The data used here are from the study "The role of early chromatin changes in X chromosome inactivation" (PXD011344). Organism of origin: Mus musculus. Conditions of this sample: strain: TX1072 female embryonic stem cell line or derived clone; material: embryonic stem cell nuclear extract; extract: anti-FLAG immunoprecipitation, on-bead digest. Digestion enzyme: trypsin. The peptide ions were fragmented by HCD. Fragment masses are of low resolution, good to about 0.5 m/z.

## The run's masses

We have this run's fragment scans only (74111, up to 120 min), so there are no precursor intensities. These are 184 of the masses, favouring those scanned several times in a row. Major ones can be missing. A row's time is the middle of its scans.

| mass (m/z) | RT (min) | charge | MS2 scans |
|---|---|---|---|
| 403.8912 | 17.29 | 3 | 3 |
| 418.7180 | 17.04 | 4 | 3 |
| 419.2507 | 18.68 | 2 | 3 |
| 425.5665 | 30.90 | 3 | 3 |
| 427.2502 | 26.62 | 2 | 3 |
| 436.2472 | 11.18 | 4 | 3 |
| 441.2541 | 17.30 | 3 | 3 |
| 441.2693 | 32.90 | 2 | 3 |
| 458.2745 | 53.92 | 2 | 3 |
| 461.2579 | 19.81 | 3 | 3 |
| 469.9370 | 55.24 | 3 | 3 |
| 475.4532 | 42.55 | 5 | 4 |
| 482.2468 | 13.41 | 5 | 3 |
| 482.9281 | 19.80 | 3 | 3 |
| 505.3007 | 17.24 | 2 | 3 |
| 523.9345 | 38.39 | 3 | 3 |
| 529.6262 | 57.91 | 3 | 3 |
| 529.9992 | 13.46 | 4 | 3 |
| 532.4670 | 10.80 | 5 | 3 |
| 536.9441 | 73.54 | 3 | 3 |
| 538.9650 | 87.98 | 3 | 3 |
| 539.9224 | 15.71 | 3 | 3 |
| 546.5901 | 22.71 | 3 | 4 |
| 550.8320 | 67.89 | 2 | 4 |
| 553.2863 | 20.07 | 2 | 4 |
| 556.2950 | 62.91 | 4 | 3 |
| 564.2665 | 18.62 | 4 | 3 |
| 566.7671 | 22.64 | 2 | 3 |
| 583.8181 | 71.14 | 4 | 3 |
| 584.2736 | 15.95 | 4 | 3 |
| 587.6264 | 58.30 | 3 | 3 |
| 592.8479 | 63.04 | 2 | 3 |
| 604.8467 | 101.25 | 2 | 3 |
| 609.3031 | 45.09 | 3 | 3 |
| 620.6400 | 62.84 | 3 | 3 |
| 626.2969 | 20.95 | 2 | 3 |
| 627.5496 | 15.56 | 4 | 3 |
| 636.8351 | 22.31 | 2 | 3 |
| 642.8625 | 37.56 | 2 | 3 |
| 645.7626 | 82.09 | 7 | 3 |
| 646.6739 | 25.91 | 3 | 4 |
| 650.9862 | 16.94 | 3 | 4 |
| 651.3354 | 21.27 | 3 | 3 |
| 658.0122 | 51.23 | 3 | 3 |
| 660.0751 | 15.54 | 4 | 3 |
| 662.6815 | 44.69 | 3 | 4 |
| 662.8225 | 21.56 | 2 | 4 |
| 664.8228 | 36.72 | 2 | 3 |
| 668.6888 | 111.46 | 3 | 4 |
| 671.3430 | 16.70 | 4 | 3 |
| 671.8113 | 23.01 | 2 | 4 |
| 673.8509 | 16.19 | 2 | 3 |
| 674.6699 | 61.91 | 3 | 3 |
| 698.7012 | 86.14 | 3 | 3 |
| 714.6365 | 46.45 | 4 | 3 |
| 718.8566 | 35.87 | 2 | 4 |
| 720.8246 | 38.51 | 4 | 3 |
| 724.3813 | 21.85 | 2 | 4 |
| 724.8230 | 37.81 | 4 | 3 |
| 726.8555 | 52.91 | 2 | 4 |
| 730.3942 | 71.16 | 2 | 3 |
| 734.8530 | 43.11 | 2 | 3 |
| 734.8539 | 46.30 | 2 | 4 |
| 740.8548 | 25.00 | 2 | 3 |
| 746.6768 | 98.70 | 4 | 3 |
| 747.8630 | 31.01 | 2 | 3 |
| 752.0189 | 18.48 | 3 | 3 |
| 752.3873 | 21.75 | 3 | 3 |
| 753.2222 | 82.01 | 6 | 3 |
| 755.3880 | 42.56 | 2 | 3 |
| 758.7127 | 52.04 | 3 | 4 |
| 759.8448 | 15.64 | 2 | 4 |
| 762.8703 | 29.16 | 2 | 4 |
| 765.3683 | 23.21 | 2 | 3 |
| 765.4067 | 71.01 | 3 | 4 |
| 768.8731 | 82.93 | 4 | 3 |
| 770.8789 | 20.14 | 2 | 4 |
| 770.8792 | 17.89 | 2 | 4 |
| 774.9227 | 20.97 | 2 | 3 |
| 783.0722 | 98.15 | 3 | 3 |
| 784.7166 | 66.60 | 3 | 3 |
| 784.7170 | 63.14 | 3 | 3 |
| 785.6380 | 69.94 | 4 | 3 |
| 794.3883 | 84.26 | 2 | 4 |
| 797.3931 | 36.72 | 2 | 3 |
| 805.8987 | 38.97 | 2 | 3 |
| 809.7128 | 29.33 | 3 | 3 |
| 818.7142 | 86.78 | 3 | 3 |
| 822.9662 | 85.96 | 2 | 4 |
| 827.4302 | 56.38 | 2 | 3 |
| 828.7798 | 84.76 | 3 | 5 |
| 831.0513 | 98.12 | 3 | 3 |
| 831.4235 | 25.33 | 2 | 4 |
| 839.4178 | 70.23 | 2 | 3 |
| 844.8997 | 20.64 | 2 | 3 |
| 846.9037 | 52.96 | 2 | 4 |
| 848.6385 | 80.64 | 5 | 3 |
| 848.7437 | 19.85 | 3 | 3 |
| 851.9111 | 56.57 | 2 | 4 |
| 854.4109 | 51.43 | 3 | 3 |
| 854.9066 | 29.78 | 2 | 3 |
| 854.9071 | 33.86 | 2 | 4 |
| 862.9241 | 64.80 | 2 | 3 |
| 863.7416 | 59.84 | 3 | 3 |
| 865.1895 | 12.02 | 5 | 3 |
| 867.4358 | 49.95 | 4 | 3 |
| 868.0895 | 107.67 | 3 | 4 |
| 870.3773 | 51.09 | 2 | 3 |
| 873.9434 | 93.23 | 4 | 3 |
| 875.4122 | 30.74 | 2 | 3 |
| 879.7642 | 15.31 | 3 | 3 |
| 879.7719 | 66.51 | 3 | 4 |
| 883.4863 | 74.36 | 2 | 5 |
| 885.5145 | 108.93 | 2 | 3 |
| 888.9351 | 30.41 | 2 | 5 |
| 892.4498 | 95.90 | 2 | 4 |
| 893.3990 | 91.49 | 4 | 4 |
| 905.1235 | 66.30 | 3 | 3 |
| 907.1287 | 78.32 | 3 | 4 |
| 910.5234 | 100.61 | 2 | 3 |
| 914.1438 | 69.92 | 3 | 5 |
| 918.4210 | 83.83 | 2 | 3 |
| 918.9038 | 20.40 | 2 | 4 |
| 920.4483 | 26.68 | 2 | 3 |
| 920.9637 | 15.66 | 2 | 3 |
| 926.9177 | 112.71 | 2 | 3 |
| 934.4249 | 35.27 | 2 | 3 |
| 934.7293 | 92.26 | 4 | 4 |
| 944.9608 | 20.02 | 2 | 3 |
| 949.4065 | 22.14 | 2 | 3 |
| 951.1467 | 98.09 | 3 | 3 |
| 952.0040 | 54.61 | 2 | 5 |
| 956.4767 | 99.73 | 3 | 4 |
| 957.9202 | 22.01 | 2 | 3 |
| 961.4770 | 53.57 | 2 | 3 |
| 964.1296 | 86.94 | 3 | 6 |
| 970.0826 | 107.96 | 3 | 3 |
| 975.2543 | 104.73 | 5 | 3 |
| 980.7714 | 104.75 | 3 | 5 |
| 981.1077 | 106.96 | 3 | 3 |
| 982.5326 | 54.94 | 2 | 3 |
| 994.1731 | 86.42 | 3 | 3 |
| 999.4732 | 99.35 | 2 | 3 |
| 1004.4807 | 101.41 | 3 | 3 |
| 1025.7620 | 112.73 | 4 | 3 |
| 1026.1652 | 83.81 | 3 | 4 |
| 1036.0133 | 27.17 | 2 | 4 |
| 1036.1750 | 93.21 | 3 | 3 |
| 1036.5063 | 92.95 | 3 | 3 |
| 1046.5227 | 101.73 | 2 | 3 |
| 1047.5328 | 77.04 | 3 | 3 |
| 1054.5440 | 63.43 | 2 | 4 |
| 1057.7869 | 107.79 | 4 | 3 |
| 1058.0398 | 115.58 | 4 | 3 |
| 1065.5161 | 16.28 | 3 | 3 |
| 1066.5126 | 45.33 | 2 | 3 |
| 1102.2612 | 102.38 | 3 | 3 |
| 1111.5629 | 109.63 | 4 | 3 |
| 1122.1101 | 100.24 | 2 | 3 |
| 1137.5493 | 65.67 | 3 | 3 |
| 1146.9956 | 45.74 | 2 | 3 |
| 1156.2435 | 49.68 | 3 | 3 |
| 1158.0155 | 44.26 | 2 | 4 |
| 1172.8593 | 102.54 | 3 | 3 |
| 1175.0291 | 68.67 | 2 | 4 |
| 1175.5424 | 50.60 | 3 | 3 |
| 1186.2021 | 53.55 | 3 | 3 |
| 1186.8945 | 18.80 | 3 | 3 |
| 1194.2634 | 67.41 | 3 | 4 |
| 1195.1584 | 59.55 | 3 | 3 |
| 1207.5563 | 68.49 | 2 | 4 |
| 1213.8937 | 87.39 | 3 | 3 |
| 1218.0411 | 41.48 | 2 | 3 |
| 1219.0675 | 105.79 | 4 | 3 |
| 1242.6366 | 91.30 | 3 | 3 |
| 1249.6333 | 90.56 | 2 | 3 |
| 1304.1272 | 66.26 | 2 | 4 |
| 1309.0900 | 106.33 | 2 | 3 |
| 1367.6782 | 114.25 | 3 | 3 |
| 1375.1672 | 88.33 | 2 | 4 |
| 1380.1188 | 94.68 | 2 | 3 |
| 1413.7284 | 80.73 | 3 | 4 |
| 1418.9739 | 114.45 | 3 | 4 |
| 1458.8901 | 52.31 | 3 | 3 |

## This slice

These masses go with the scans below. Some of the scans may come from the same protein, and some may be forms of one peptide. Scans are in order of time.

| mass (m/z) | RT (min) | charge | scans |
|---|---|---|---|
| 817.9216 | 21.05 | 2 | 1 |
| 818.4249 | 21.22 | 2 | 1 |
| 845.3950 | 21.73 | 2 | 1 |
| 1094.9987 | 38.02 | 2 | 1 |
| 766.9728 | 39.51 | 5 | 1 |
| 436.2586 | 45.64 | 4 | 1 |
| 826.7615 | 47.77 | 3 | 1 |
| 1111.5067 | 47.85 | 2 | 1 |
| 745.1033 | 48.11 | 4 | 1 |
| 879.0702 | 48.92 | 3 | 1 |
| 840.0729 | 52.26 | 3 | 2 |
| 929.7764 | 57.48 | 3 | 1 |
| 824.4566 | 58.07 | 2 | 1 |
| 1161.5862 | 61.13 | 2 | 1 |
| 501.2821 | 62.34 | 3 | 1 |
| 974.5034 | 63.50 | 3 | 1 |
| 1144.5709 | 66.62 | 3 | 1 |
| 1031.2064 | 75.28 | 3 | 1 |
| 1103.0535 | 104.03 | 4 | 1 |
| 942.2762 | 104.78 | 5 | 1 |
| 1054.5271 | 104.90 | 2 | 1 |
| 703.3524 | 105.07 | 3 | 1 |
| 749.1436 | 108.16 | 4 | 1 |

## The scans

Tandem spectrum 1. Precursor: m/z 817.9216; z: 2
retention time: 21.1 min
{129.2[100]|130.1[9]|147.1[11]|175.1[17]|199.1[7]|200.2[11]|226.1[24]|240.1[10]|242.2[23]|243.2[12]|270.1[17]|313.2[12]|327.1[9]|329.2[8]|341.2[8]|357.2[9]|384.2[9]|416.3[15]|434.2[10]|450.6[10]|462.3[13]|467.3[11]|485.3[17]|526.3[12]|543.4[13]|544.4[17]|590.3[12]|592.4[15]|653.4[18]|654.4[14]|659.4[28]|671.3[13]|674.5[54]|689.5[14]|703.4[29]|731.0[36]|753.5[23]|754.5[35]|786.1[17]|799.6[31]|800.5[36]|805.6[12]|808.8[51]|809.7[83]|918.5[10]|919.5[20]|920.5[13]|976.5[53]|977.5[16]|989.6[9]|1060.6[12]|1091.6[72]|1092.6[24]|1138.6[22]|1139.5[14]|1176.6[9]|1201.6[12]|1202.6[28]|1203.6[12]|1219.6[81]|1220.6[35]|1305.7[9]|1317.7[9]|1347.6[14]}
Best candidate: SSLKQDGTDLQSSLR (99%)
Source protein: Pericentrin (Pcnt, P48725)
Assignments:
mz,ion
1219.6,y11
1091.6,y10
674.5,y12 2+ or b13 2+
976.5,y9
808.8,precursor-H2O 2+
731.0,y13 2+ or b14 2+
1220.6,y11 isotope
703.4,y6
659.4,b6
1202.6,y11-NH3
1092.6,y10 isotope
919.5,y8
175.1,b2 or y1
544.4,b5
270.1,b3-H2O
977.5,y9 isotope
416.3,b4
1347.6,b13 or y12
920.5,y8 isotope
462.3,y4
1201.6,y11-H2O
590.3,y5
526.3,b5-H2O
1203.6,y11-NH3 isotope
147.1,a2
357.2,y3-H2O

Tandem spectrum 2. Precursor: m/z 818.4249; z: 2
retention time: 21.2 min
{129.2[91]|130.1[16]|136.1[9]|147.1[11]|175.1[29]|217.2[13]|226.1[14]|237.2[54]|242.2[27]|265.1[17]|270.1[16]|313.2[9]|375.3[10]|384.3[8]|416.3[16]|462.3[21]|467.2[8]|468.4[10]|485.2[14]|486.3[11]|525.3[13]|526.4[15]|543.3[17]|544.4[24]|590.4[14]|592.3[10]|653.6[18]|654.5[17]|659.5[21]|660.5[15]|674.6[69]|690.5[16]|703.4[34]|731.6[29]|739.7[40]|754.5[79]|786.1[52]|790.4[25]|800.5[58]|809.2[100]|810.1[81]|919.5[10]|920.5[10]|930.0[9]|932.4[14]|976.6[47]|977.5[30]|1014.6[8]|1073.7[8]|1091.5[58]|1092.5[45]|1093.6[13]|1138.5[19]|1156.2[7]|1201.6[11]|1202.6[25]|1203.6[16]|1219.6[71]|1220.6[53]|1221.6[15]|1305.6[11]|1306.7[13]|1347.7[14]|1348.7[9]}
Best candidate: SSLKQDGTDLQSSLR with an M+1 precursor (99%)
Source protein: Pericentrin (Pcnt, P48725)
Assignments:
mz,ion
809.2,precursor-H2O 2+
1219.6,y11
674.6,y12 2+ or b13 2+
1091.5,y10
1220.6,y11 isotope
976.6,y9
1092.5,y10 isotope
703.4,y6
977.5,y9 isotope
175.1,b2 or y1
1202.6,y11-NH3
544.4,b5
462.3,y4
659.5,b6
270.1,b3-H2O
416.3,b4
1203.6,y11-NH3 isotope
526.4,b5-H2O
1347.7,b13 or y12
590.4,y5
932.4,b9
147.1,a2
375.3,y3
919.5,y8

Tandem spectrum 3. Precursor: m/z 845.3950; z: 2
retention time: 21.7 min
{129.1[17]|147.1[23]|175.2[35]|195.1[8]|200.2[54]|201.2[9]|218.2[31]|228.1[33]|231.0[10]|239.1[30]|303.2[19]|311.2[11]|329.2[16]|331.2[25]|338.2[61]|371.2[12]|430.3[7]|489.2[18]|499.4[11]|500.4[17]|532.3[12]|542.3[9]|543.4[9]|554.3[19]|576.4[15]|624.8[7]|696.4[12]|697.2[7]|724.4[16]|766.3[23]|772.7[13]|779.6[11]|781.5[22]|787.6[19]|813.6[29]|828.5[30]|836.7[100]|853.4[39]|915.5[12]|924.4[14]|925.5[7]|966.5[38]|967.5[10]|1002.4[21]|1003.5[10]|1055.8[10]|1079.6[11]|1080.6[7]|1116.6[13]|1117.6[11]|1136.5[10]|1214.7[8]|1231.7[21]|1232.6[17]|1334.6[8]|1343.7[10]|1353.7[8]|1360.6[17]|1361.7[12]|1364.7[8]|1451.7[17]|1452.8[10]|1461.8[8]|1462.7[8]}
Best candidate: HTSGNNLISPDTDYR (99%)
Source protein: Isoform 2 of Serine-rich coiled-coil domain-containing protein 2 (Ccser2, Q3UHI0-2) (or a close relative)
Assignments:
mz,ion
836.7,precursor-H2O 2+
338.2,y2
853.4,y7
966.5,y8
175.2,y1
239.1,b2
766.3,y6
554.3,y4
1451.7,y13
724.4,b7
924.4,b9
1079.6,y9
1452.8,y13 isotope
1136.5,b11
967.5,y8 isotope
1334.6,b13-H2O
1364.7,y12
925.5,b9 isotope
1080.6,y9 isotope

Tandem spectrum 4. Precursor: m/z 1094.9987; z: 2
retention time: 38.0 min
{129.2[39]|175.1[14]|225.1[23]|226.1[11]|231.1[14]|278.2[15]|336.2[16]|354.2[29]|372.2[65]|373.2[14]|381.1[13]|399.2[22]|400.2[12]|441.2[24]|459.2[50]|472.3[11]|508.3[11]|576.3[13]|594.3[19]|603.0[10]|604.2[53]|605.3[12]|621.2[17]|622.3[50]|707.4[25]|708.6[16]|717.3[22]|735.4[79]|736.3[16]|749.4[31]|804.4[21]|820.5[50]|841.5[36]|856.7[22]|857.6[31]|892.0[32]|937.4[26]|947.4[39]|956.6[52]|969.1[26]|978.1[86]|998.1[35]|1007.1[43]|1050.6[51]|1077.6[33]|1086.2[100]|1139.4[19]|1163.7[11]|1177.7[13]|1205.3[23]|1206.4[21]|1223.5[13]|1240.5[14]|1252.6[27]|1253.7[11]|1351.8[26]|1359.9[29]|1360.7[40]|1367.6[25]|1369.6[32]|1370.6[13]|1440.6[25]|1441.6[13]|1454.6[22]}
Best candidate: FSHSYLSDSDTEAKLTETSA (99%)
Source protein: Unconventional myosin-XVIIIa (Myo18a, Q9JMH9)
Assignments:
mz,ion
1086.2,precursor-H2O 2+
978.1,y18 2+
735.4,b6
372.2,b3
604.2,b5-H2O
956.6,b17 2+
1050.6,y10
459.2,b4
820.5,y8
622.3,b5
1007.1,b18 2+
841.5,b15 2+
892.0,b16 2+
1369.6,b12
749.4,y7
354.2,b3-H2O
1252.6,y12
937.4,b8
969.1,y18-H2O 2+
1367.6,y13
1440.6,b13
707.4,a6
441.2,b4-H2O
717.3,b6-H2O
1454.6,y14
804.4,b7-H2O
594.3,a5
1139.4,b10
621.2,y6
736.3,b6 isotope
278.2,y3
373.2,b3 isotope
1240.5,b11
1370.6,b12 isotope
1441.6,b13 isotope
605.3,b5-H2O isotope
1253.7,y12 isotope
508.3,y5

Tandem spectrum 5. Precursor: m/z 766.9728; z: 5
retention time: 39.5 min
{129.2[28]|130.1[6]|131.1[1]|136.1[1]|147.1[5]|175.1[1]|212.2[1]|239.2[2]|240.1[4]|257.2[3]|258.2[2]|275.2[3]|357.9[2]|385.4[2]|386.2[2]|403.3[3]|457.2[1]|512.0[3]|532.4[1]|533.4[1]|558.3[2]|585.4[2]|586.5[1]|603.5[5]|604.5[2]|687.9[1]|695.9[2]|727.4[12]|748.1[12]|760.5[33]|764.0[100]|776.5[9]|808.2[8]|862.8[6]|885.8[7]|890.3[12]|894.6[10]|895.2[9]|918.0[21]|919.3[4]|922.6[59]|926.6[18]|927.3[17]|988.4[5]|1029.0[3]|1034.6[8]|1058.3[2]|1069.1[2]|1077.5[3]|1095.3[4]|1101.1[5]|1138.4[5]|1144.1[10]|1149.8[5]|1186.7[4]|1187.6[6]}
Best candidate: QQEEEAAEPRPPTPAPLSPPPSAPTAPQPSGDPLMSR (35%)
Assignments:
mz,ion
129.2,b2 2+
727.4,y14 2+
894.6,y18-H2O 2+
603.5,y5
240.1,b2-NH3
257.2,b2
604.5,y5 isotope
386.2,b3

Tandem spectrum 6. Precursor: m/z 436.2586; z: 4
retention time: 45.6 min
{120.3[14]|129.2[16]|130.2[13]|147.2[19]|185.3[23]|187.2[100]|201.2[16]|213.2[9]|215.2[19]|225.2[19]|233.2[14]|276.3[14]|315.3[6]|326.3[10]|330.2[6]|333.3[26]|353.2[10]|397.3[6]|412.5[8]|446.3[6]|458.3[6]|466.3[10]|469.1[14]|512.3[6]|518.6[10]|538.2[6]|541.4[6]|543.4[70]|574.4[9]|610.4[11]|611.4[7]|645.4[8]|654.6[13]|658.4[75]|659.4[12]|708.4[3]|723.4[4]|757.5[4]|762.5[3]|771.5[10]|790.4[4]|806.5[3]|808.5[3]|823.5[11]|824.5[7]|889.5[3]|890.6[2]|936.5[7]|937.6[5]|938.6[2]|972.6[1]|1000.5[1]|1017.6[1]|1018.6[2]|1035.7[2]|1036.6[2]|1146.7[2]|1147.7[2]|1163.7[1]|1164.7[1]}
Best candidate: LSHQLQVLYRPFLK (99%)
Source protein: Pericentrin (Pcnt, P48725)
Assignments:
mz,ion
147.2,y1
201.2,b2
129.2,y1-H2O
469.1,y7 2+
120.3,imm F
823.5,y6
518.6,y8 2+
466.3,b4
771.5,y12 2+
412.5,y6 2+
936.5,y7
824.5,y6 isotope
937.6,y7 isotope
1035.7,y8
1146.7,y9-NH3
1147.7,y9-NH3 isotope
1036.6,y8 isotope
1163.7,y9
1164.7,y9 isotope

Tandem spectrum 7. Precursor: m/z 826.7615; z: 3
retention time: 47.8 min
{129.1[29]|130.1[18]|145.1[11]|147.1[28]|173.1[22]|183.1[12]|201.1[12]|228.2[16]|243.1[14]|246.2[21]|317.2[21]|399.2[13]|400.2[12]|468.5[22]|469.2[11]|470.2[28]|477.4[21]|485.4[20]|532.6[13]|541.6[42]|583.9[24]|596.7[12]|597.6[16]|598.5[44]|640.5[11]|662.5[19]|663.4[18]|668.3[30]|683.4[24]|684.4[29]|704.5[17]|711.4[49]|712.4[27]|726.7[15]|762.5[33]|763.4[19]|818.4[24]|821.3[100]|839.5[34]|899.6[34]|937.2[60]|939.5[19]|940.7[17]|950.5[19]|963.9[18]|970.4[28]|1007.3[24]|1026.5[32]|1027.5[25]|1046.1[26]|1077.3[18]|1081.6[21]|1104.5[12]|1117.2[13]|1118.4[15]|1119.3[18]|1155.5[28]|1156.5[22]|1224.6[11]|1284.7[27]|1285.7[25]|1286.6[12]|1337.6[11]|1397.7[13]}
Best candidate: REIAQLKNQLEESEFTCAAAVK (99%)
Source protein: Unconventional myosin-XVIIIa (Myo18a, Q9JMH9)
Assignments:
mz,ion
711.4,b6
541.6,b9 2+
839.5,b7
899.6,b15-H2O 2+
1026.5,y10
129.1,y1-H2O or a1
1155.5,y11
147.1,y1
470.2,b4
1284.7,y12
712.4,b6 isotope
1046.1,b18 2+
1027.5,y10 isotope
1285.7,y12 isotope
683.4,a6
1156.5,y11 isotope
246.2,y2
1081.6,b9 or b19 2+
317.2,y3
477.4,b8 2+
939.5,y9
662.5,b11 2+
228.2,y2-H2O
1117.2,b20 2+
399.2,b3
1397.7,y13

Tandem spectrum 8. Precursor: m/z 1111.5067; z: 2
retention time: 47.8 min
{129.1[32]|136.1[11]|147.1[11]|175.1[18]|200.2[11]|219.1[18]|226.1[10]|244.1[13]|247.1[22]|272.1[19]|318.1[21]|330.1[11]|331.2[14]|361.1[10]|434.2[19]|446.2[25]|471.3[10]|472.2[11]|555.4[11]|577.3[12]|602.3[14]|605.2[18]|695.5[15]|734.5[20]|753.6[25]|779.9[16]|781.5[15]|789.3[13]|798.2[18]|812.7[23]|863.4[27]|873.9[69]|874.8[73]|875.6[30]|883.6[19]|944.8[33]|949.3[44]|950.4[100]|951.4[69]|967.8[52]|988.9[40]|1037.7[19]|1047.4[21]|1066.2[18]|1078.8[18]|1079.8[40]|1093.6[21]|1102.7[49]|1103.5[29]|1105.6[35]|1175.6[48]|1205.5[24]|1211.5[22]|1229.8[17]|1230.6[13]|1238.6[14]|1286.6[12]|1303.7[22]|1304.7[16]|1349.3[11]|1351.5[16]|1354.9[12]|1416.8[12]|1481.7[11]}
Best candidate: DMAQMNDLQAQIEESNKEK (99%)
Source protein: Unconventional myosin-XVIIIa (Myo18a, Q9JMH9)
Assignments:
mz,ion
1102.7,precursor-H2O 2+
1175.6,y10
988.9,y17 2+
129.1,y1-H2O
863.4,y7
446.2,b4
247.1,b2
1303.7,y11
1047.4,b9
318.1,b3
734.5,y6
605.2,y5
219.1,a2
1304.7,y11 isotope
789.3,b7-NH3
577.3,b5
1286.6,y11-NH3
1416.8,y12
147.1,y1

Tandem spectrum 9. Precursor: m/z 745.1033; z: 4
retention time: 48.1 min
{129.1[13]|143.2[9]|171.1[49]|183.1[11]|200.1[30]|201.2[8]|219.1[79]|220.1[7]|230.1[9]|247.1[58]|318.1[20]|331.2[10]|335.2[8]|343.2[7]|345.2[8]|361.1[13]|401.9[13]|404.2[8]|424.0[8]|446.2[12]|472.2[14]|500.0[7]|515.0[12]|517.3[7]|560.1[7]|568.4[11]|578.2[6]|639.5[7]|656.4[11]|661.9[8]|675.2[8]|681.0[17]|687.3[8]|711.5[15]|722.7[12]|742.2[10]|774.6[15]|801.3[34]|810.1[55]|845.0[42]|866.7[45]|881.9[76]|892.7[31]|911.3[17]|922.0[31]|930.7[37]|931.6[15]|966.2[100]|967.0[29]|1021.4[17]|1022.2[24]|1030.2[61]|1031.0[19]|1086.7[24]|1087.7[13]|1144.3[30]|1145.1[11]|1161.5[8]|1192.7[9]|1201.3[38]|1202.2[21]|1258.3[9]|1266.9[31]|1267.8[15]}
Against scan 8, the neutral mass is about 755.39 Da heavier. The peaks in common include scan 8's b2, b3 and b4.
Best candidate: DMAQMNDLQAQIEESNKEKQELQEK (99%)
Source protein: Unconventional myosin-XVIIIa (Myo18a, Q9JMH9)
Assignments:
mz,ion
966.2,y16 2+
219.1,a2
1030.2,y17 2+
247.1,b2
810.1,y13 2+
866.7,y14 2+
845.0,y21 3+
1201.3,y20 2+
930.7,y15 2+
801.3,y20 3+
1266.9,y21 2+
1144.3,y19 2+
1086.7,y18 2+
318.1,b3
911.3,y23 3+
774.6,y6
129.1,y1-H2O
446.2,b4
687.3,y17 3+
404.2,y3
517.3,y4
560.1,b5-NH3
578.2,y14 3+

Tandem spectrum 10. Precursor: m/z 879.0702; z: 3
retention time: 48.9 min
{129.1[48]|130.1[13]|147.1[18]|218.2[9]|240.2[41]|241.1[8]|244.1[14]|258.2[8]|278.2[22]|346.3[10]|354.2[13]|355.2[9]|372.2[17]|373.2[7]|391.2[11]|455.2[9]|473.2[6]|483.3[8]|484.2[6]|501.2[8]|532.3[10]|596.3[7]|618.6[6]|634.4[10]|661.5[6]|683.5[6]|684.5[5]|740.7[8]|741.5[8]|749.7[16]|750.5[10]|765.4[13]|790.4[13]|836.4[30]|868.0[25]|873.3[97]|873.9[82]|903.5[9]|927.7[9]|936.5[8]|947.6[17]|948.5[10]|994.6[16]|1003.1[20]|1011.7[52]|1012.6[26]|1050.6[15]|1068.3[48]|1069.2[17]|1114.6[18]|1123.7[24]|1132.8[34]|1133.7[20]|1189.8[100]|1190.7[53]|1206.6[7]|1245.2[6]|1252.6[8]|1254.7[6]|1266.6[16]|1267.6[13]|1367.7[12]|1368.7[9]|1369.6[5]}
Best candidate: EKNEIQNRLEEDQEDMNELMK (99%)
Source protein: Unconventional myosin-XVIIIa (Myo18a, Q9JMH9)
Assignments:
mz,ion
1189.8,y19 2+
873.3,precursor-H2O 3+
1011.7,y16 2+
129.1,y1-H2O
1068.3,y17 2+
240.2,b2-H2O
1132.8,y18 2+
836.4,y20 3+
278.2,y2
147.1,y1
947.6,y15 2+
372.2,b3
994.6,b8-H2O
765.4,y6
354.2,b3-H2O
391.2,y3
634.4,y5
501.2,b4
1252.6,y10
483.3,b4-H2O
258.2,b2
596.3,b5-H2O
473.2,a4
683.5,b11-H2O 2+
1254.7,b10

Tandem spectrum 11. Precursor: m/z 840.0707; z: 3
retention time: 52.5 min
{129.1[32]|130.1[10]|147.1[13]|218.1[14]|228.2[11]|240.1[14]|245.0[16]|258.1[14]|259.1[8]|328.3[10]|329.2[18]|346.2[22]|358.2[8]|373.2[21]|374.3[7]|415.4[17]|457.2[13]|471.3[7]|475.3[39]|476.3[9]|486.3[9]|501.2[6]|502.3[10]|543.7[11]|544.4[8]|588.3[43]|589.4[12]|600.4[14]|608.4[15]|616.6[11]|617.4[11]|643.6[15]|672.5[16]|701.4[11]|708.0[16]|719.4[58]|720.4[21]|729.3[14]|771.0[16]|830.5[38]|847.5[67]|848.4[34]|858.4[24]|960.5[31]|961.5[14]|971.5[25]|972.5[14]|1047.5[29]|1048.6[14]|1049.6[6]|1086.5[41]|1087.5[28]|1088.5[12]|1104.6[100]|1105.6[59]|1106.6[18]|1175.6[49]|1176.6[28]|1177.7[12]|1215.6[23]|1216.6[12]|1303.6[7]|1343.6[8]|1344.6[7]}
Best candidate: VKDQEEELDEQAGSIQMLEQAK (99%)
Source protein: Unconventional myosin-XVIIIa (Myo18a, Q9JMH9)
Assignments:
mz,ion
1104.6,y10
847.5,y7
1105.6,y10 isotope
719.4,y6
1175.6,y11
588.3,y5
1086.5,b9
475.3,y4
848.4,y7 isotope
129.1,y1-H2O
960.5,y8
1047.5,y9
1176.6,y11 isotope
971.5,b8
858.4,b7
1215.6,b10
346.2,y3
720.4,y6 isotope
329.2,y3-NH3
708.0,b12 2+ or y13-H2O 2+
771.0,b14-H2O 2+
672.5,b11 2+
608.4,b10 2+
643.6,y12-H2O 2+
600.4,b5
1048.6,y9 isotope
729.3,b6
961.5,y8 isotope
972.5,b8 isotope
218.1,y2
147.1,y1
457.2,y4-H2O
1216.6,b10 isotope
589.4,y5 isotope
701.4,y6-H2O or a6
228.2,b2
543.7,b9 2+
328.3,y3-H2O
486.3,b8 2+
476.3,y4 isotope
1343.6,b11
1344.6,b11 isotope
1303.6,y12
471.3,b4

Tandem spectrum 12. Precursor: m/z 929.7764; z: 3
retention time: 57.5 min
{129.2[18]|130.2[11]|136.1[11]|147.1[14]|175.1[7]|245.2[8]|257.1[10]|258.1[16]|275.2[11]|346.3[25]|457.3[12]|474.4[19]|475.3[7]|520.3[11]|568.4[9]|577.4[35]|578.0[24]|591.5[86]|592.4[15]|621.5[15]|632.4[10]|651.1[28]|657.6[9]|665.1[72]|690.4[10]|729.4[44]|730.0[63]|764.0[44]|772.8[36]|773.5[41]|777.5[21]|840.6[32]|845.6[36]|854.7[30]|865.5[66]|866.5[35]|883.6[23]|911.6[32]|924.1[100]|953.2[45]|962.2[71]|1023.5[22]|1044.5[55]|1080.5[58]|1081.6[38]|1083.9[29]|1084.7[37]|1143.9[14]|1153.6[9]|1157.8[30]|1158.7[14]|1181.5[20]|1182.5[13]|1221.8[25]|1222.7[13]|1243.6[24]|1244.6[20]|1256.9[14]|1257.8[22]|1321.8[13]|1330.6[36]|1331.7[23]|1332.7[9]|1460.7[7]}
Best candidate: GSPYRESPLGHFESYGGTPFFQAQK (99%)
Source protein: Isoform 2 of Serine-rich coiled-coil domain-containing protein 2 (Ccser2, Q3UHI0-2) (or a close relative)
Assignments:
mz,ion
924.1,precursor-H2O 3+
591.5,b11 2+
665.1,b12 2+
962.2,b18 2+
865.5,y7
1080.5,y10
1044.5,b10
764.0,b14-H2O 2+
729.4,b13 2+
1081.6,y10 isotope
845.6,b15-H2O 2+
772.8,b14 2+
1330.6,y12
866.5,y7 isotope
911.6,b17 2+
1157.8,b21 2+
854.7,b15 2+
1083.9,b20 2+
1221.8,b22 2+
346.3,y3
1243.6,y11
1331.7,y12 isotope
1023.5,y9
777.5,b7
1244.6,y11 isotope
1181.5,b11
474.4,y4
129.2,y1-H2O
258.1,y2-NH3
621.5,y5
147.1,y1
1256.9,b23 2+
1182.5,b11 isotope
457.3,y4-NH3
275.2,y2
136.1,imm Y
690.4,b6
257.1,y2-H2O
1153.6,a11
475.3,y4 isotope

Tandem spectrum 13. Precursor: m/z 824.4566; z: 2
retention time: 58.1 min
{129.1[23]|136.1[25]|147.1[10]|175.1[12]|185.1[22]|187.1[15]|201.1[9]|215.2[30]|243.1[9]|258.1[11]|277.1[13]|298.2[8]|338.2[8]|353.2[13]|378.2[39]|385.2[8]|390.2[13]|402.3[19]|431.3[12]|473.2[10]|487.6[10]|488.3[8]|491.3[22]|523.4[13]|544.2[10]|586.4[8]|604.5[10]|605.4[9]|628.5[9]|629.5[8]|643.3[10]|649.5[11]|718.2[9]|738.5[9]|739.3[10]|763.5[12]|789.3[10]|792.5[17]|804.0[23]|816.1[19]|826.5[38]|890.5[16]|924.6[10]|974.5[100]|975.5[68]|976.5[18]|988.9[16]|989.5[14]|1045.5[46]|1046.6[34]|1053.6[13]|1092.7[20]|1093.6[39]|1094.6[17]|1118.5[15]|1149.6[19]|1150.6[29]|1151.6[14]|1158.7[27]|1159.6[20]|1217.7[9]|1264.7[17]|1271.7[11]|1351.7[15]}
Best candidate: LALSNGPAVSSTLVYR (90%)
Source protein: Isoform 2 of Serine-rich coiled-coil domain-containing protein 2 (Ccser2, Q3UHI0-2) (or a close relative)
Assignments:
mz,ion
136.1,imm Y
185.1,b2
1092.7,y10
1149.6,y11
175.1,y1
924.6,y8
738.5,y6
385.2,b4
338.2,y2
298.2,b3

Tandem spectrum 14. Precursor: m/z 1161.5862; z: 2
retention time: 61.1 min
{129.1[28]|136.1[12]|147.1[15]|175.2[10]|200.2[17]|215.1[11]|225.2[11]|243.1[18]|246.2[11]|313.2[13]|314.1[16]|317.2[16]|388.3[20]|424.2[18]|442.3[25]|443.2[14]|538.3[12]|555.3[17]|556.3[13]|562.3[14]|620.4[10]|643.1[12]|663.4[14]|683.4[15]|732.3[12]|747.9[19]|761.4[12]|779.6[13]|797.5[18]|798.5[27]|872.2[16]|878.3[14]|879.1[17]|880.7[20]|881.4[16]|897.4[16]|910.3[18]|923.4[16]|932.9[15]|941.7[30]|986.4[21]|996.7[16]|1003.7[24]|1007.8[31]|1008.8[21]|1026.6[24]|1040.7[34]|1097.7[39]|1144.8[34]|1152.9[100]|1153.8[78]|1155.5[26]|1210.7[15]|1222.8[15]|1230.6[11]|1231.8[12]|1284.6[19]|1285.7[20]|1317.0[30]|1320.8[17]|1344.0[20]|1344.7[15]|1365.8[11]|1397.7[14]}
Compared with scan 7, the neutral mass is about 156.10 Da lighter. Shared peaks include scan 7's y1, y2, y3, y10, y11, y12 and y13. Shifted by that mass: that scan's b3 to 243.1 (b2 here), b4 to 314.1 (b3 here), b6 to 555.3 (b5 here), b7 to 683.4 (b6 here).
Best candidate: EIAQLKNQLEESEFTCAAAVK (99%)
Source protein: Unconventional myosin-XVIIIa (Myo18a, Q9JMH9)
Assignments:
mz,ion
1152.9,precursor-H2O 2+
1040.7,y19 2+
129.1,y1-H2O
1155.5,y11
442.3,b4
1003.7,b18 2+
1026.6,y10
388.3,y4
1284.6,y12
424.2,b4-H2O
243.1,b2
797.5,b7
555.3,b5
314.1,b3
317.2,y3
147.1,y1
683.4,b6
1397.7,y13
562.3,y6
663.4,y7
643.1,y12 2+
538.3,b5-NH3
246.2,y2
215.1,a2
1365.8,b12-H2O
225.2,b2-H2O

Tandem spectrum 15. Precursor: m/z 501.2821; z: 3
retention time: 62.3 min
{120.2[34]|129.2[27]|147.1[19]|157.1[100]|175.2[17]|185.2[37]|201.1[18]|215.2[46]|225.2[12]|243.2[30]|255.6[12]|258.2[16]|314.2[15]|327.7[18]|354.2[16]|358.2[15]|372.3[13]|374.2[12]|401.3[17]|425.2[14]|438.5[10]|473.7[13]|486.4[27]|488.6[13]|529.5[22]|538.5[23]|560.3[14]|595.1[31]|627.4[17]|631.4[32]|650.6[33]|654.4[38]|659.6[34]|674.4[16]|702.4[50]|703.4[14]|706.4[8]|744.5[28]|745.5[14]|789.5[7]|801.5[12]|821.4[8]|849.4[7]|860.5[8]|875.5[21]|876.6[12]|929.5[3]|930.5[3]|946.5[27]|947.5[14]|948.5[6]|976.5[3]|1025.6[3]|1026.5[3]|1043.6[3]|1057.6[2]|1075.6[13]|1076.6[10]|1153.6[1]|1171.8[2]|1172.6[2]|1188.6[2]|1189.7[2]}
Best candidate: ALELEAMLEKVQK (99%)
Source protein: Pericentrin (Pcnt, P48725)
Assignments:
mz,ion
157.1,a2
185.2,b2
659.6,y11 2+
650.6,y11-H2O 2+
631.4,y5
595.1,y10 2+
744.5,y6
946.5,y8
538.5,y9 2+
529.5,y9-H2O 2+
875.5,y7
147.1,y1
627.4,b6
258.2,y2-NH3
314.2,b3
947.5,y8 isotope
745.5,y6 isotope
1075.6,y9
473.7,y8 2+
374.2,y3
876.6,y7 isotope
1076.6,y9 isotope
438.5,y7 2+
929.5,y8-NH3
1057.6,y9-H2O
1188.6,y10

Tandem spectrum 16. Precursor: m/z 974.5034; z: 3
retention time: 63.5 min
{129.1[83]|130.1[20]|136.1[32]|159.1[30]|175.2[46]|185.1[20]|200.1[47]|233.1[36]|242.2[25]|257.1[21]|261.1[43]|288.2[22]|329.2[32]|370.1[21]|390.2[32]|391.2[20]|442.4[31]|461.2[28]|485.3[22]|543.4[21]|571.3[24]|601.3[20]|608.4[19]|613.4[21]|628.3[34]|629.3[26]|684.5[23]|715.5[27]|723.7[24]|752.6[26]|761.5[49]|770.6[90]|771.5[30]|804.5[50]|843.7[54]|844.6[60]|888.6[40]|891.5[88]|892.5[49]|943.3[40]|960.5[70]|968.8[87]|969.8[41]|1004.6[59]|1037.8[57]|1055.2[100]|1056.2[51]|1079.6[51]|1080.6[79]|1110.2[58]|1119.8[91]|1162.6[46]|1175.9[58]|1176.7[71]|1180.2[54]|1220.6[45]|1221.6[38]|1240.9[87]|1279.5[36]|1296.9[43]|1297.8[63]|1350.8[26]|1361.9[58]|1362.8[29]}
Best candidate: AKELELETLQASYEDLKAQSQEEIR (90%)
Source protein: Pericentrin (Pcnt, P48725)
Assignments:
mz,ion
1055.2,y18 2+
1119.8,y19 2+
968.8,precursor-H2O 3+
1240.9,y21 2+
960.5,y8
1004.6,y17 2+
1175.9,y20 2+
1361.9,y23 2+
761.5,y6
200.1,b2
175.2,y1
136.1,imm Y
329.2,b3
442.4,b4
571.3,b5
723.7,y12 2+
684.5,b6
288.2,y2
543.4,a5
601.3,y10 2+

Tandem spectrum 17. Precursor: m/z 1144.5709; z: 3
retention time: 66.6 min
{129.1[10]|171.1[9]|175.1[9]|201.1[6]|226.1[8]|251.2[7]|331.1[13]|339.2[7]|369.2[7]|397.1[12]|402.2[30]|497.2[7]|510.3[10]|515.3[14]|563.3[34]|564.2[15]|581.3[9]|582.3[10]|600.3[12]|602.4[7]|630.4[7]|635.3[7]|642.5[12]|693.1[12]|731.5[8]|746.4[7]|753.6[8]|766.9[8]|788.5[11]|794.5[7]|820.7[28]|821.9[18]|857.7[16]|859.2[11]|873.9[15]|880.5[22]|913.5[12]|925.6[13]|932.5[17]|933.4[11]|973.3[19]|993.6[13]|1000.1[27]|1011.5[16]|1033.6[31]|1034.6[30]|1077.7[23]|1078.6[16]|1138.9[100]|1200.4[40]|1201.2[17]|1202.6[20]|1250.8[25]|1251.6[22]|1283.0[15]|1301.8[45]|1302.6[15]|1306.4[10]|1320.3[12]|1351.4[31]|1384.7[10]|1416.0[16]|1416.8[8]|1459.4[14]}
Best candidate: DSQALSEVTTDKGEKESLETHLTWSEELLR (99%)
Source protein: Pericentrin (Pcnt, P48725)
Assignments:
mz,ion
1138.9,precursor-H2O 3+
1301.8,y22 2+
1200.4,b22 2+ or y20 2+
1033.6,y8
1351.4,y23 2+
402.2,b4
1250.8,b23 2+
973.3,y25 3+
932.5,y7
1416.0,y24 2+
857.7,y14 2+
1459.4,y25 2+
515.3,b5
331.1,b3
642.5,y10 2+ or y5-NH3
693.1,y11 2+
933.4,y7 isotope
1384.7,y11
175.1,y1
731.5,b7 or b14 2+
746.4,y6
602.4,b6
497.2,b5-H2O
201.1,y3 2+

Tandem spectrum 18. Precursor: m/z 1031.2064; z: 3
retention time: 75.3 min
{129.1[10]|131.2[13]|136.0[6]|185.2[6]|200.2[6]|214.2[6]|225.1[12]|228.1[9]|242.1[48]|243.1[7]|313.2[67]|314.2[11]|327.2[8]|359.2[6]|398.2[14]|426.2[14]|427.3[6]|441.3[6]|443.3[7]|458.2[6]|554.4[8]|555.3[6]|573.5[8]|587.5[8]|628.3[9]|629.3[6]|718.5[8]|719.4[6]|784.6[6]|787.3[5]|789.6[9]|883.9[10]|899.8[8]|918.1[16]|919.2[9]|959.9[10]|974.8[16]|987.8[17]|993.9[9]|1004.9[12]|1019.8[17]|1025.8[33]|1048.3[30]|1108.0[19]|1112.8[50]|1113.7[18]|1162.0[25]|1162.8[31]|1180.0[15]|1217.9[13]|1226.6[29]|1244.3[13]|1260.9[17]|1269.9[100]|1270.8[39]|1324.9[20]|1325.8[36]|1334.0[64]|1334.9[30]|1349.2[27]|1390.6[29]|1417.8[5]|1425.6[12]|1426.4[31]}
Best candidate: LQALQSQVEFLEQSMVDKSLVSRQEAK (99%)
Source protein: Unconventional myosin-XVIIIa (Myo18a, Q9JMH9)
Assignments:
mz,ion
1269.9,y22 2+
313.2,b3
1334.0,y23 2+
1112.8,y19 2+
242.1,b2
1048.3,y18 2+
1226.6,y21 2+
1390.6,y24 2+
1162.0,y20 2+
1324.9,y23-H2O 2+
1260.9,y11
974.8,y17 2+
918.1,y16 2+
398.2,a4
426.2,b4
225.1,b2-NH3
1425.6,y25 2+
129.1,y1-H2O
993.9,y26 3+
789.6,y14 2+
573.5,y10 2+
718.5,y6
554.4,b5
200.2,y2-H2O
458.2,y4-NH3
214.2,a2

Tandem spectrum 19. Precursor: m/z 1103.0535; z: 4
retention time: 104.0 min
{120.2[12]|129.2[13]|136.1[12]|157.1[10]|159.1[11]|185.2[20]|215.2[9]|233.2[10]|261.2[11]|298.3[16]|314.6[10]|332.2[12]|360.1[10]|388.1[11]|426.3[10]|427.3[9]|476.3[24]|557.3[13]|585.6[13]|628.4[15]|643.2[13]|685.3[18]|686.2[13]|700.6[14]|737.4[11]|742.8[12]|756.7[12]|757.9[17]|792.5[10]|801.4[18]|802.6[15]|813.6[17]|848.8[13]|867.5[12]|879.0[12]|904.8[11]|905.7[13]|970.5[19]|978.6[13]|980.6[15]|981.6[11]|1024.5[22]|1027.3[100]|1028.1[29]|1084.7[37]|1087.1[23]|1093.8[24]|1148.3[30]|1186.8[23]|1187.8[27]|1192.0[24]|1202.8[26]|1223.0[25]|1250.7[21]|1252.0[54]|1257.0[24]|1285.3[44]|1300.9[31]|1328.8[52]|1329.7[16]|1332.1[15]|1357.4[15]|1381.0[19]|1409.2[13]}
Best candidate: ALLQMVFDESHQILALSESQDPSSALNKGEPRDPLDGFPR with an M+1 precursor (95%)
Source protein: Pericentrin (Pcnt, P48725)
Assignments:
mz,ion
1027.3,y19 2+
1252.0,y34 3+
1328.8,y36 3+
1084.7,y20 2+
1202.8,y33 3+
1192.0,y22 2+
476.3,y4
1257.0,y23 2+
185.2,b2
801.4,y7
813.6,b14 2+
298.3,b3
628.4,a6
700.6,b12 2+
557.3,b5
585.6,y10 2+
905.7,b16 2+
978.6,y18 2+
120.2,imm F
426.3,b4
157.1,a2 or y1-H2O

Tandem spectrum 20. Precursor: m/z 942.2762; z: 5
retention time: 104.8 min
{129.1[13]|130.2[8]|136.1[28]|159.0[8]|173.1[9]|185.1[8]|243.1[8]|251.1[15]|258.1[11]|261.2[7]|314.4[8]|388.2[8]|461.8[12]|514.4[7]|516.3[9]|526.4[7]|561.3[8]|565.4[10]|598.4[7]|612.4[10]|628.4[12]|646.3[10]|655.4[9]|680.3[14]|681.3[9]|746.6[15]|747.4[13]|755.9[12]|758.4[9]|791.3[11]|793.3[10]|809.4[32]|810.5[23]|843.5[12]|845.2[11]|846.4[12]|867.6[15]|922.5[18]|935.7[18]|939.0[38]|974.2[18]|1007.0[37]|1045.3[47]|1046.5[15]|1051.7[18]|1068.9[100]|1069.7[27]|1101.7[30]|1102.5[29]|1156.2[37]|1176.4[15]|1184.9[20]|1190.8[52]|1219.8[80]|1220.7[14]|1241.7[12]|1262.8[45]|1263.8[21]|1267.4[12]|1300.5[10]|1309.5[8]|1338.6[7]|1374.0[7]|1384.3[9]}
Best candidate: HLSNLDELESCYVADVQTIRDEHQQALELLRAELEEQLQK with an M+1 precursor (85%)
Source protein: Pericentrin (Pcnt, P48725)
Assignments:
mz,ion
1068.9,y27 3+
1045.3,y26 3+
1262.8,y32 3+
1007.0,y25 3+
1156.2,y29 3+
809.4,b7
1101.7,y28 3+
136.1,imm Y
1069.7,y9-H2O
1051.7,b9
922.5,b8
251.1,b2
680.3,b6
129.1,y1-H2O
461.8,b8 2+
628.4,y5-NH3
1241.7,b11
791.3,b7-H2O
258.1,y2-NH3
565.4,b5
516.3,y4
388.2,y3
526.4,b9 2+
1338.6,y11-H2O

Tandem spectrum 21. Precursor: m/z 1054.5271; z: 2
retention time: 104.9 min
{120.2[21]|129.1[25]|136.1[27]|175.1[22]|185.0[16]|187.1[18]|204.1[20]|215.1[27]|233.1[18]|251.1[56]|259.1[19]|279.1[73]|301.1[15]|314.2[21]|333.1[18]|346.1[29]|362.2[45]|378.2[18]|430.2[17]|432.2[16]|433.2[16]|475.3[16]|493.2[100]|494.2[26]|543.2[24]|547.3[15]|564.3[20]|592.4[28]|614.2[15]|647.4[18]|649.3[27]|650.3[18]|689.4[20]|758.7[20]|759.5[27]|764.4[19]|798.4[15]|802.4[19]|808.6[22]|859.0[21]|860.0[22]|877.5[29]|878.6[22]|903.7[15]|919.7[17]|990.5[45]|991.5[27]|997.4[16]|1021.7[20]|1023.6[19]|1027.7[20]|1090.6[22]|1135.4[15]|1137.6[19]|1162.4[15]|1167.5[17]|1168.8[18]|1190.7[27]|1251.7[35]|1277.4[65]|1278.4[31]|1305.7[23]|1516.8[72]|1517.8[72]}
Best candidate: MFVDVPDNTVILDEMTLR (99%)
Source protein: Isoform 2 of Serine-rich coiled-coil domain-containing protein 2 (Ccser2, Q3UHI0-2) (or a close relative)
Assignments:
mz,ion
493.2,b4
279.1,b2
1516.8,y13
1517.8,y13 isotope
251.1,a2
990.5,y8
877.5,y7
592.4,b5
649.3,y5
1190.7,y10
991.5,y8 isotope
494.2,b4 isotope
808.6,y14 2+
175.1,y1
120.2,imm F
689.4,b6
564.3,a5
764.4,y6
378.2,b3
475.3,b4-H2O

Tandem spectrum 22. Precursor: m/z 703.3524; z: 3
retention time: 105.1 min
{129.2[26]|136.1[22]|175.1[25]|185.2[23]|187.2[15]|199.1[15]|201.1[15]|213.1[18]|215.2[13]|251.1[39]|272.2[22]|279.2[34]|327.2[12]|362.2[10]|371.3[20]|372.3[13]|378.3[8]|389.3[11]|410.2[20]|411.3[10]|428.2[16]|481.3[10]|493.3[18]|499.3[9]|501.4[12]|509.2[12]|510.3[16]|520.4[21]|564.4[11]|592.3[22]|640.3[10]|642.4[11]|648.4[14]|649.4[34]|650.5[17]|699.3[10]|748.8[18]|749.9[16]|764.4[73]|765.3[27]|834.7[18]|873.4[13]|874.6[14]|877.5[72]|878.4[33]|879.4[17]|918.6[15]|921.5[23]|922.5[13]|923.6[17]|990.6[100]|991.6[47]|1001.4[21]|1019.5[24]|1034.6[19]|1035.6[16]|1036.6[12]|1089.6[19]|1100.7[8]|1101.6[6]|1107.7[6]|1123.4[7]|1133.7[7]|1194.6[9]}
The same neutral mass as scan 21, in a different charge state and at about the same time. Recurring here: scan 21's b3, b4, b5, y1, y5, y6, y7 and y8.
Best candidate: MFVDVPDNTVILDEMTLR (99%)
Source protein: Isoform 2 of Serine-rich coiled-coil domain-containing protein 2 (Ccser2, Q3UHI0-2) (or a close relative)
Assignments:
mz,ion
990.6,y8
764.4,y6
877.5,y7
991.6,y8 isotope
251.1,a2
279.2,b2
649.4,y5
878.4,y7 isotope
765.3,y6 isotope
175.1,y1
1019.5,b9
592.3,b5
520.4,y4
1001.4,b9-H2O
371.3,y3-H2O
1089.6,y9
493.3,b4
650.5,y5 isotope
510.3,b9 2+
501.4,b9-H2O 2+
389.3,y3
378.3,b3

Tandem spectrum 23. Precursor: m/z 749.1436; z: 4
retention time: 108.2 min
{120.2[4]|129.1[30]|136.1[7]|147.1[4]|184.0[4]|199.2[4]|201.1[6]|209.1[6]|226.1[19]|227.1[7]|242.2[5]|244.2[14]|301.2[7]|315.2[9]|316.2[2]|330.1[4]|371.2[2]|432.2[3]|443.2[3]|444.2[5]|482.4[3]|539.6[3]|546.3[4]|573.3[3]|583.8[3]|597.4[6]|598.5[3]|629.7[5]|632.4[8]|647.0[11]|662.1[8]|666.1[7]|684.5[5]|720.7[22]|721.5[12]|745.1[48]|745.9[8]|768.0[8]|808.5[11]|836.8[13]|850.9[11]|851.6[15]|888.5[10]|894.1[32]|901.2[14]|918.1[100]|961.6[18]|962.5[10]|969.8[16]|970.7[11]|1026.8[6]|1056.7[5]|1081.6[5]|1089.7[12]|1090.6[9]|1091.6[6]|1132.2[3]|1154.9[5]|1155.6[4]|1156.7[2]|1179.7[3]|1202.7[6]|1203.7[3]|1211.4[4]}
Best candidate: DKAEEIEQLHEVIEKLQSELSLMGPK (99%)
Source protein: Pericentrin (Pcnt, P48725)
Assignments:
mz,ion
894.1,y23 3+
129.1,y1-H2O
226.1,b2-H2O or y2-H2O
961.6,y9
969.8,y17 2+
244.2,y2 or b2
901.2,y16 2+
836.8,y15 2+
1089.7,y10
647.0,y17 3+
850.9,y22 3+
962.5,y9 isotope
1090.6,y10 isotope
315.2,b3
768.0,b13 2+
632.4,y6
666.1,y12 2+
301.2,y3
597.4,b10 2+
1202.7,y11
1154.9,y20 2+
1056.7,b9
444.2,b4
147.1,y1
1211.4,y21 2+
573.3,b5
432.2,y4
1203.7,y11 isotope

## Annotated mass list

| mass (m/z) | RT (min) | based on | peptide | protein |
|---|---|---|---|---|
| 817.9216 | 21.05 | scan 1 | SSLKQDGTDLQSSLR | Pcnt |
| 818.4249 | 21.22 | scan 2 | SSLKQDGTDLQSSLR with an M+1 precursor | Pcnt |
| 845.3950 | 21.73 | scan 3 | HTSGNNLISPDTDYR | Ccser2 (or a close relative) |
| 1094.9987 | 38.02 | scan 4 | FSHSYLSDSDTEAKLTETSA | Myo18a |
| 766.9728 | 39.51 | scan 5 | QQEEEAAEPRPPTPAPLSPPPSAPTAPQPSGDPLMSR (only a guess) | - |
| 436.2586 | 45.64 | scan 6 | LSHQLQVLYRPFLK | Pcnt |
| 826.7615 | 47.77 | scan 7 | REIAQLKNQLEESEFTCAAAVK | Myo18a |
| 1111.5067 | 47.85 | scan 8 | DMAQMNDLQAQIEESNKEK | Myo18a |
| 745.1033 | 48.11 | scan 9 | DMAQMNDLQAQIEESNKEKQELQEK | Myo18a |
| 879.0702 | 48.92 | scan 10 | EKNEIQNRLEEDQEDMNELMK | Myo18a |
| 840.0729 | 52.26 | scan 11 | VKDQEEELDEQAGSIQMLEQAK | Myo18a |
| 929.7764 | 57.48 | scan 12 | GSPYRESPLGHFESYGGTPFFQAQK | Ccser2 (or a close relative) |
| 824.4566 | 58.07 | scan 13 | LALSNGPAVSSTLVYR | Ccser2 (or a close relative) |
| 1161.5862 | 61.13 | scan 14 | EIAQLKNQLEESEFTCAAAVK | Myo18a |
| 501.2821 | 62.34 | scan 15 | ALELEAMLEKVQK | Pcnt |
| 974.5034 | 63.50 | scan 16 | AKELELETLQASYEDLKAQSQEEIR | Pcnt |
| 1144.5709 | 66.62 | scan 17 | DSQALSEVTTDKGEKESLETHLTWSEELLR | Pcnt |
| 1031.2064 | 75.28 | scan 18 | LQALQSQVEFLEQSMVDKSLVSRQEAK | Myo18a |
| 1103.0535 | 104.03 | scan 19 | ALLQMVFDESHQILALSESQDPSSALNKGEPRDPLDGFPR with an M+1 precursor | Pcnt |
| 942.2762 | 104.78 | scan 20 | HLSNLDELESCYVADVQTIRDEHQQALELLRAELEEQLQK with an M+1 precursor | Pcnt |
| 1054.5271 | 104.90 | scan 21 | MFVDVPDNTVILDEMTLR | Ccser2 (or a close relative) |
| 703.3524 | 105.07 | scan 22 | MFVDVPDNTVILDEMTLR | Ccser2 (or a close relative) |
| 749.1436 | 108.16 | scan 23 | DKAEEIEQLHEVIEKLQSELSLMGPK | Pcnt |

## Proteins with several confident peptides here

- Scans 1, 2, 6, 15, 16, 17, 19, 20 and 23: 8 peptides of Pericentrin (Pcnt, P48725). These scans cover residues 317-341, 715-754, 1459-1484, 1654-1667, 2030-2099, 2442-2454 and 2658-2672 of its 2898 residues.
- Scans 3, 12, 13, 21 and 22: 4 peptides of Isoform 2 of Serine-rich coiled-coil domain-containing protein 2 (Ccser2, Q3UHI0-2). These scans cover residues 300-315, 479-493 and 623-665 of its 1038 residues. Each could also come from a close relative.
- Scans 4, 7, 8, 9, 10, 11, 14 and 18: 8 peptides of Unconventional myosin-XVIIIa (Myo18a, Q9JMH9). These scans cover residues 1547-1568, 1679-1700, 1736-1756, 1768-1819 and 2031-2050 of its 2050 residues.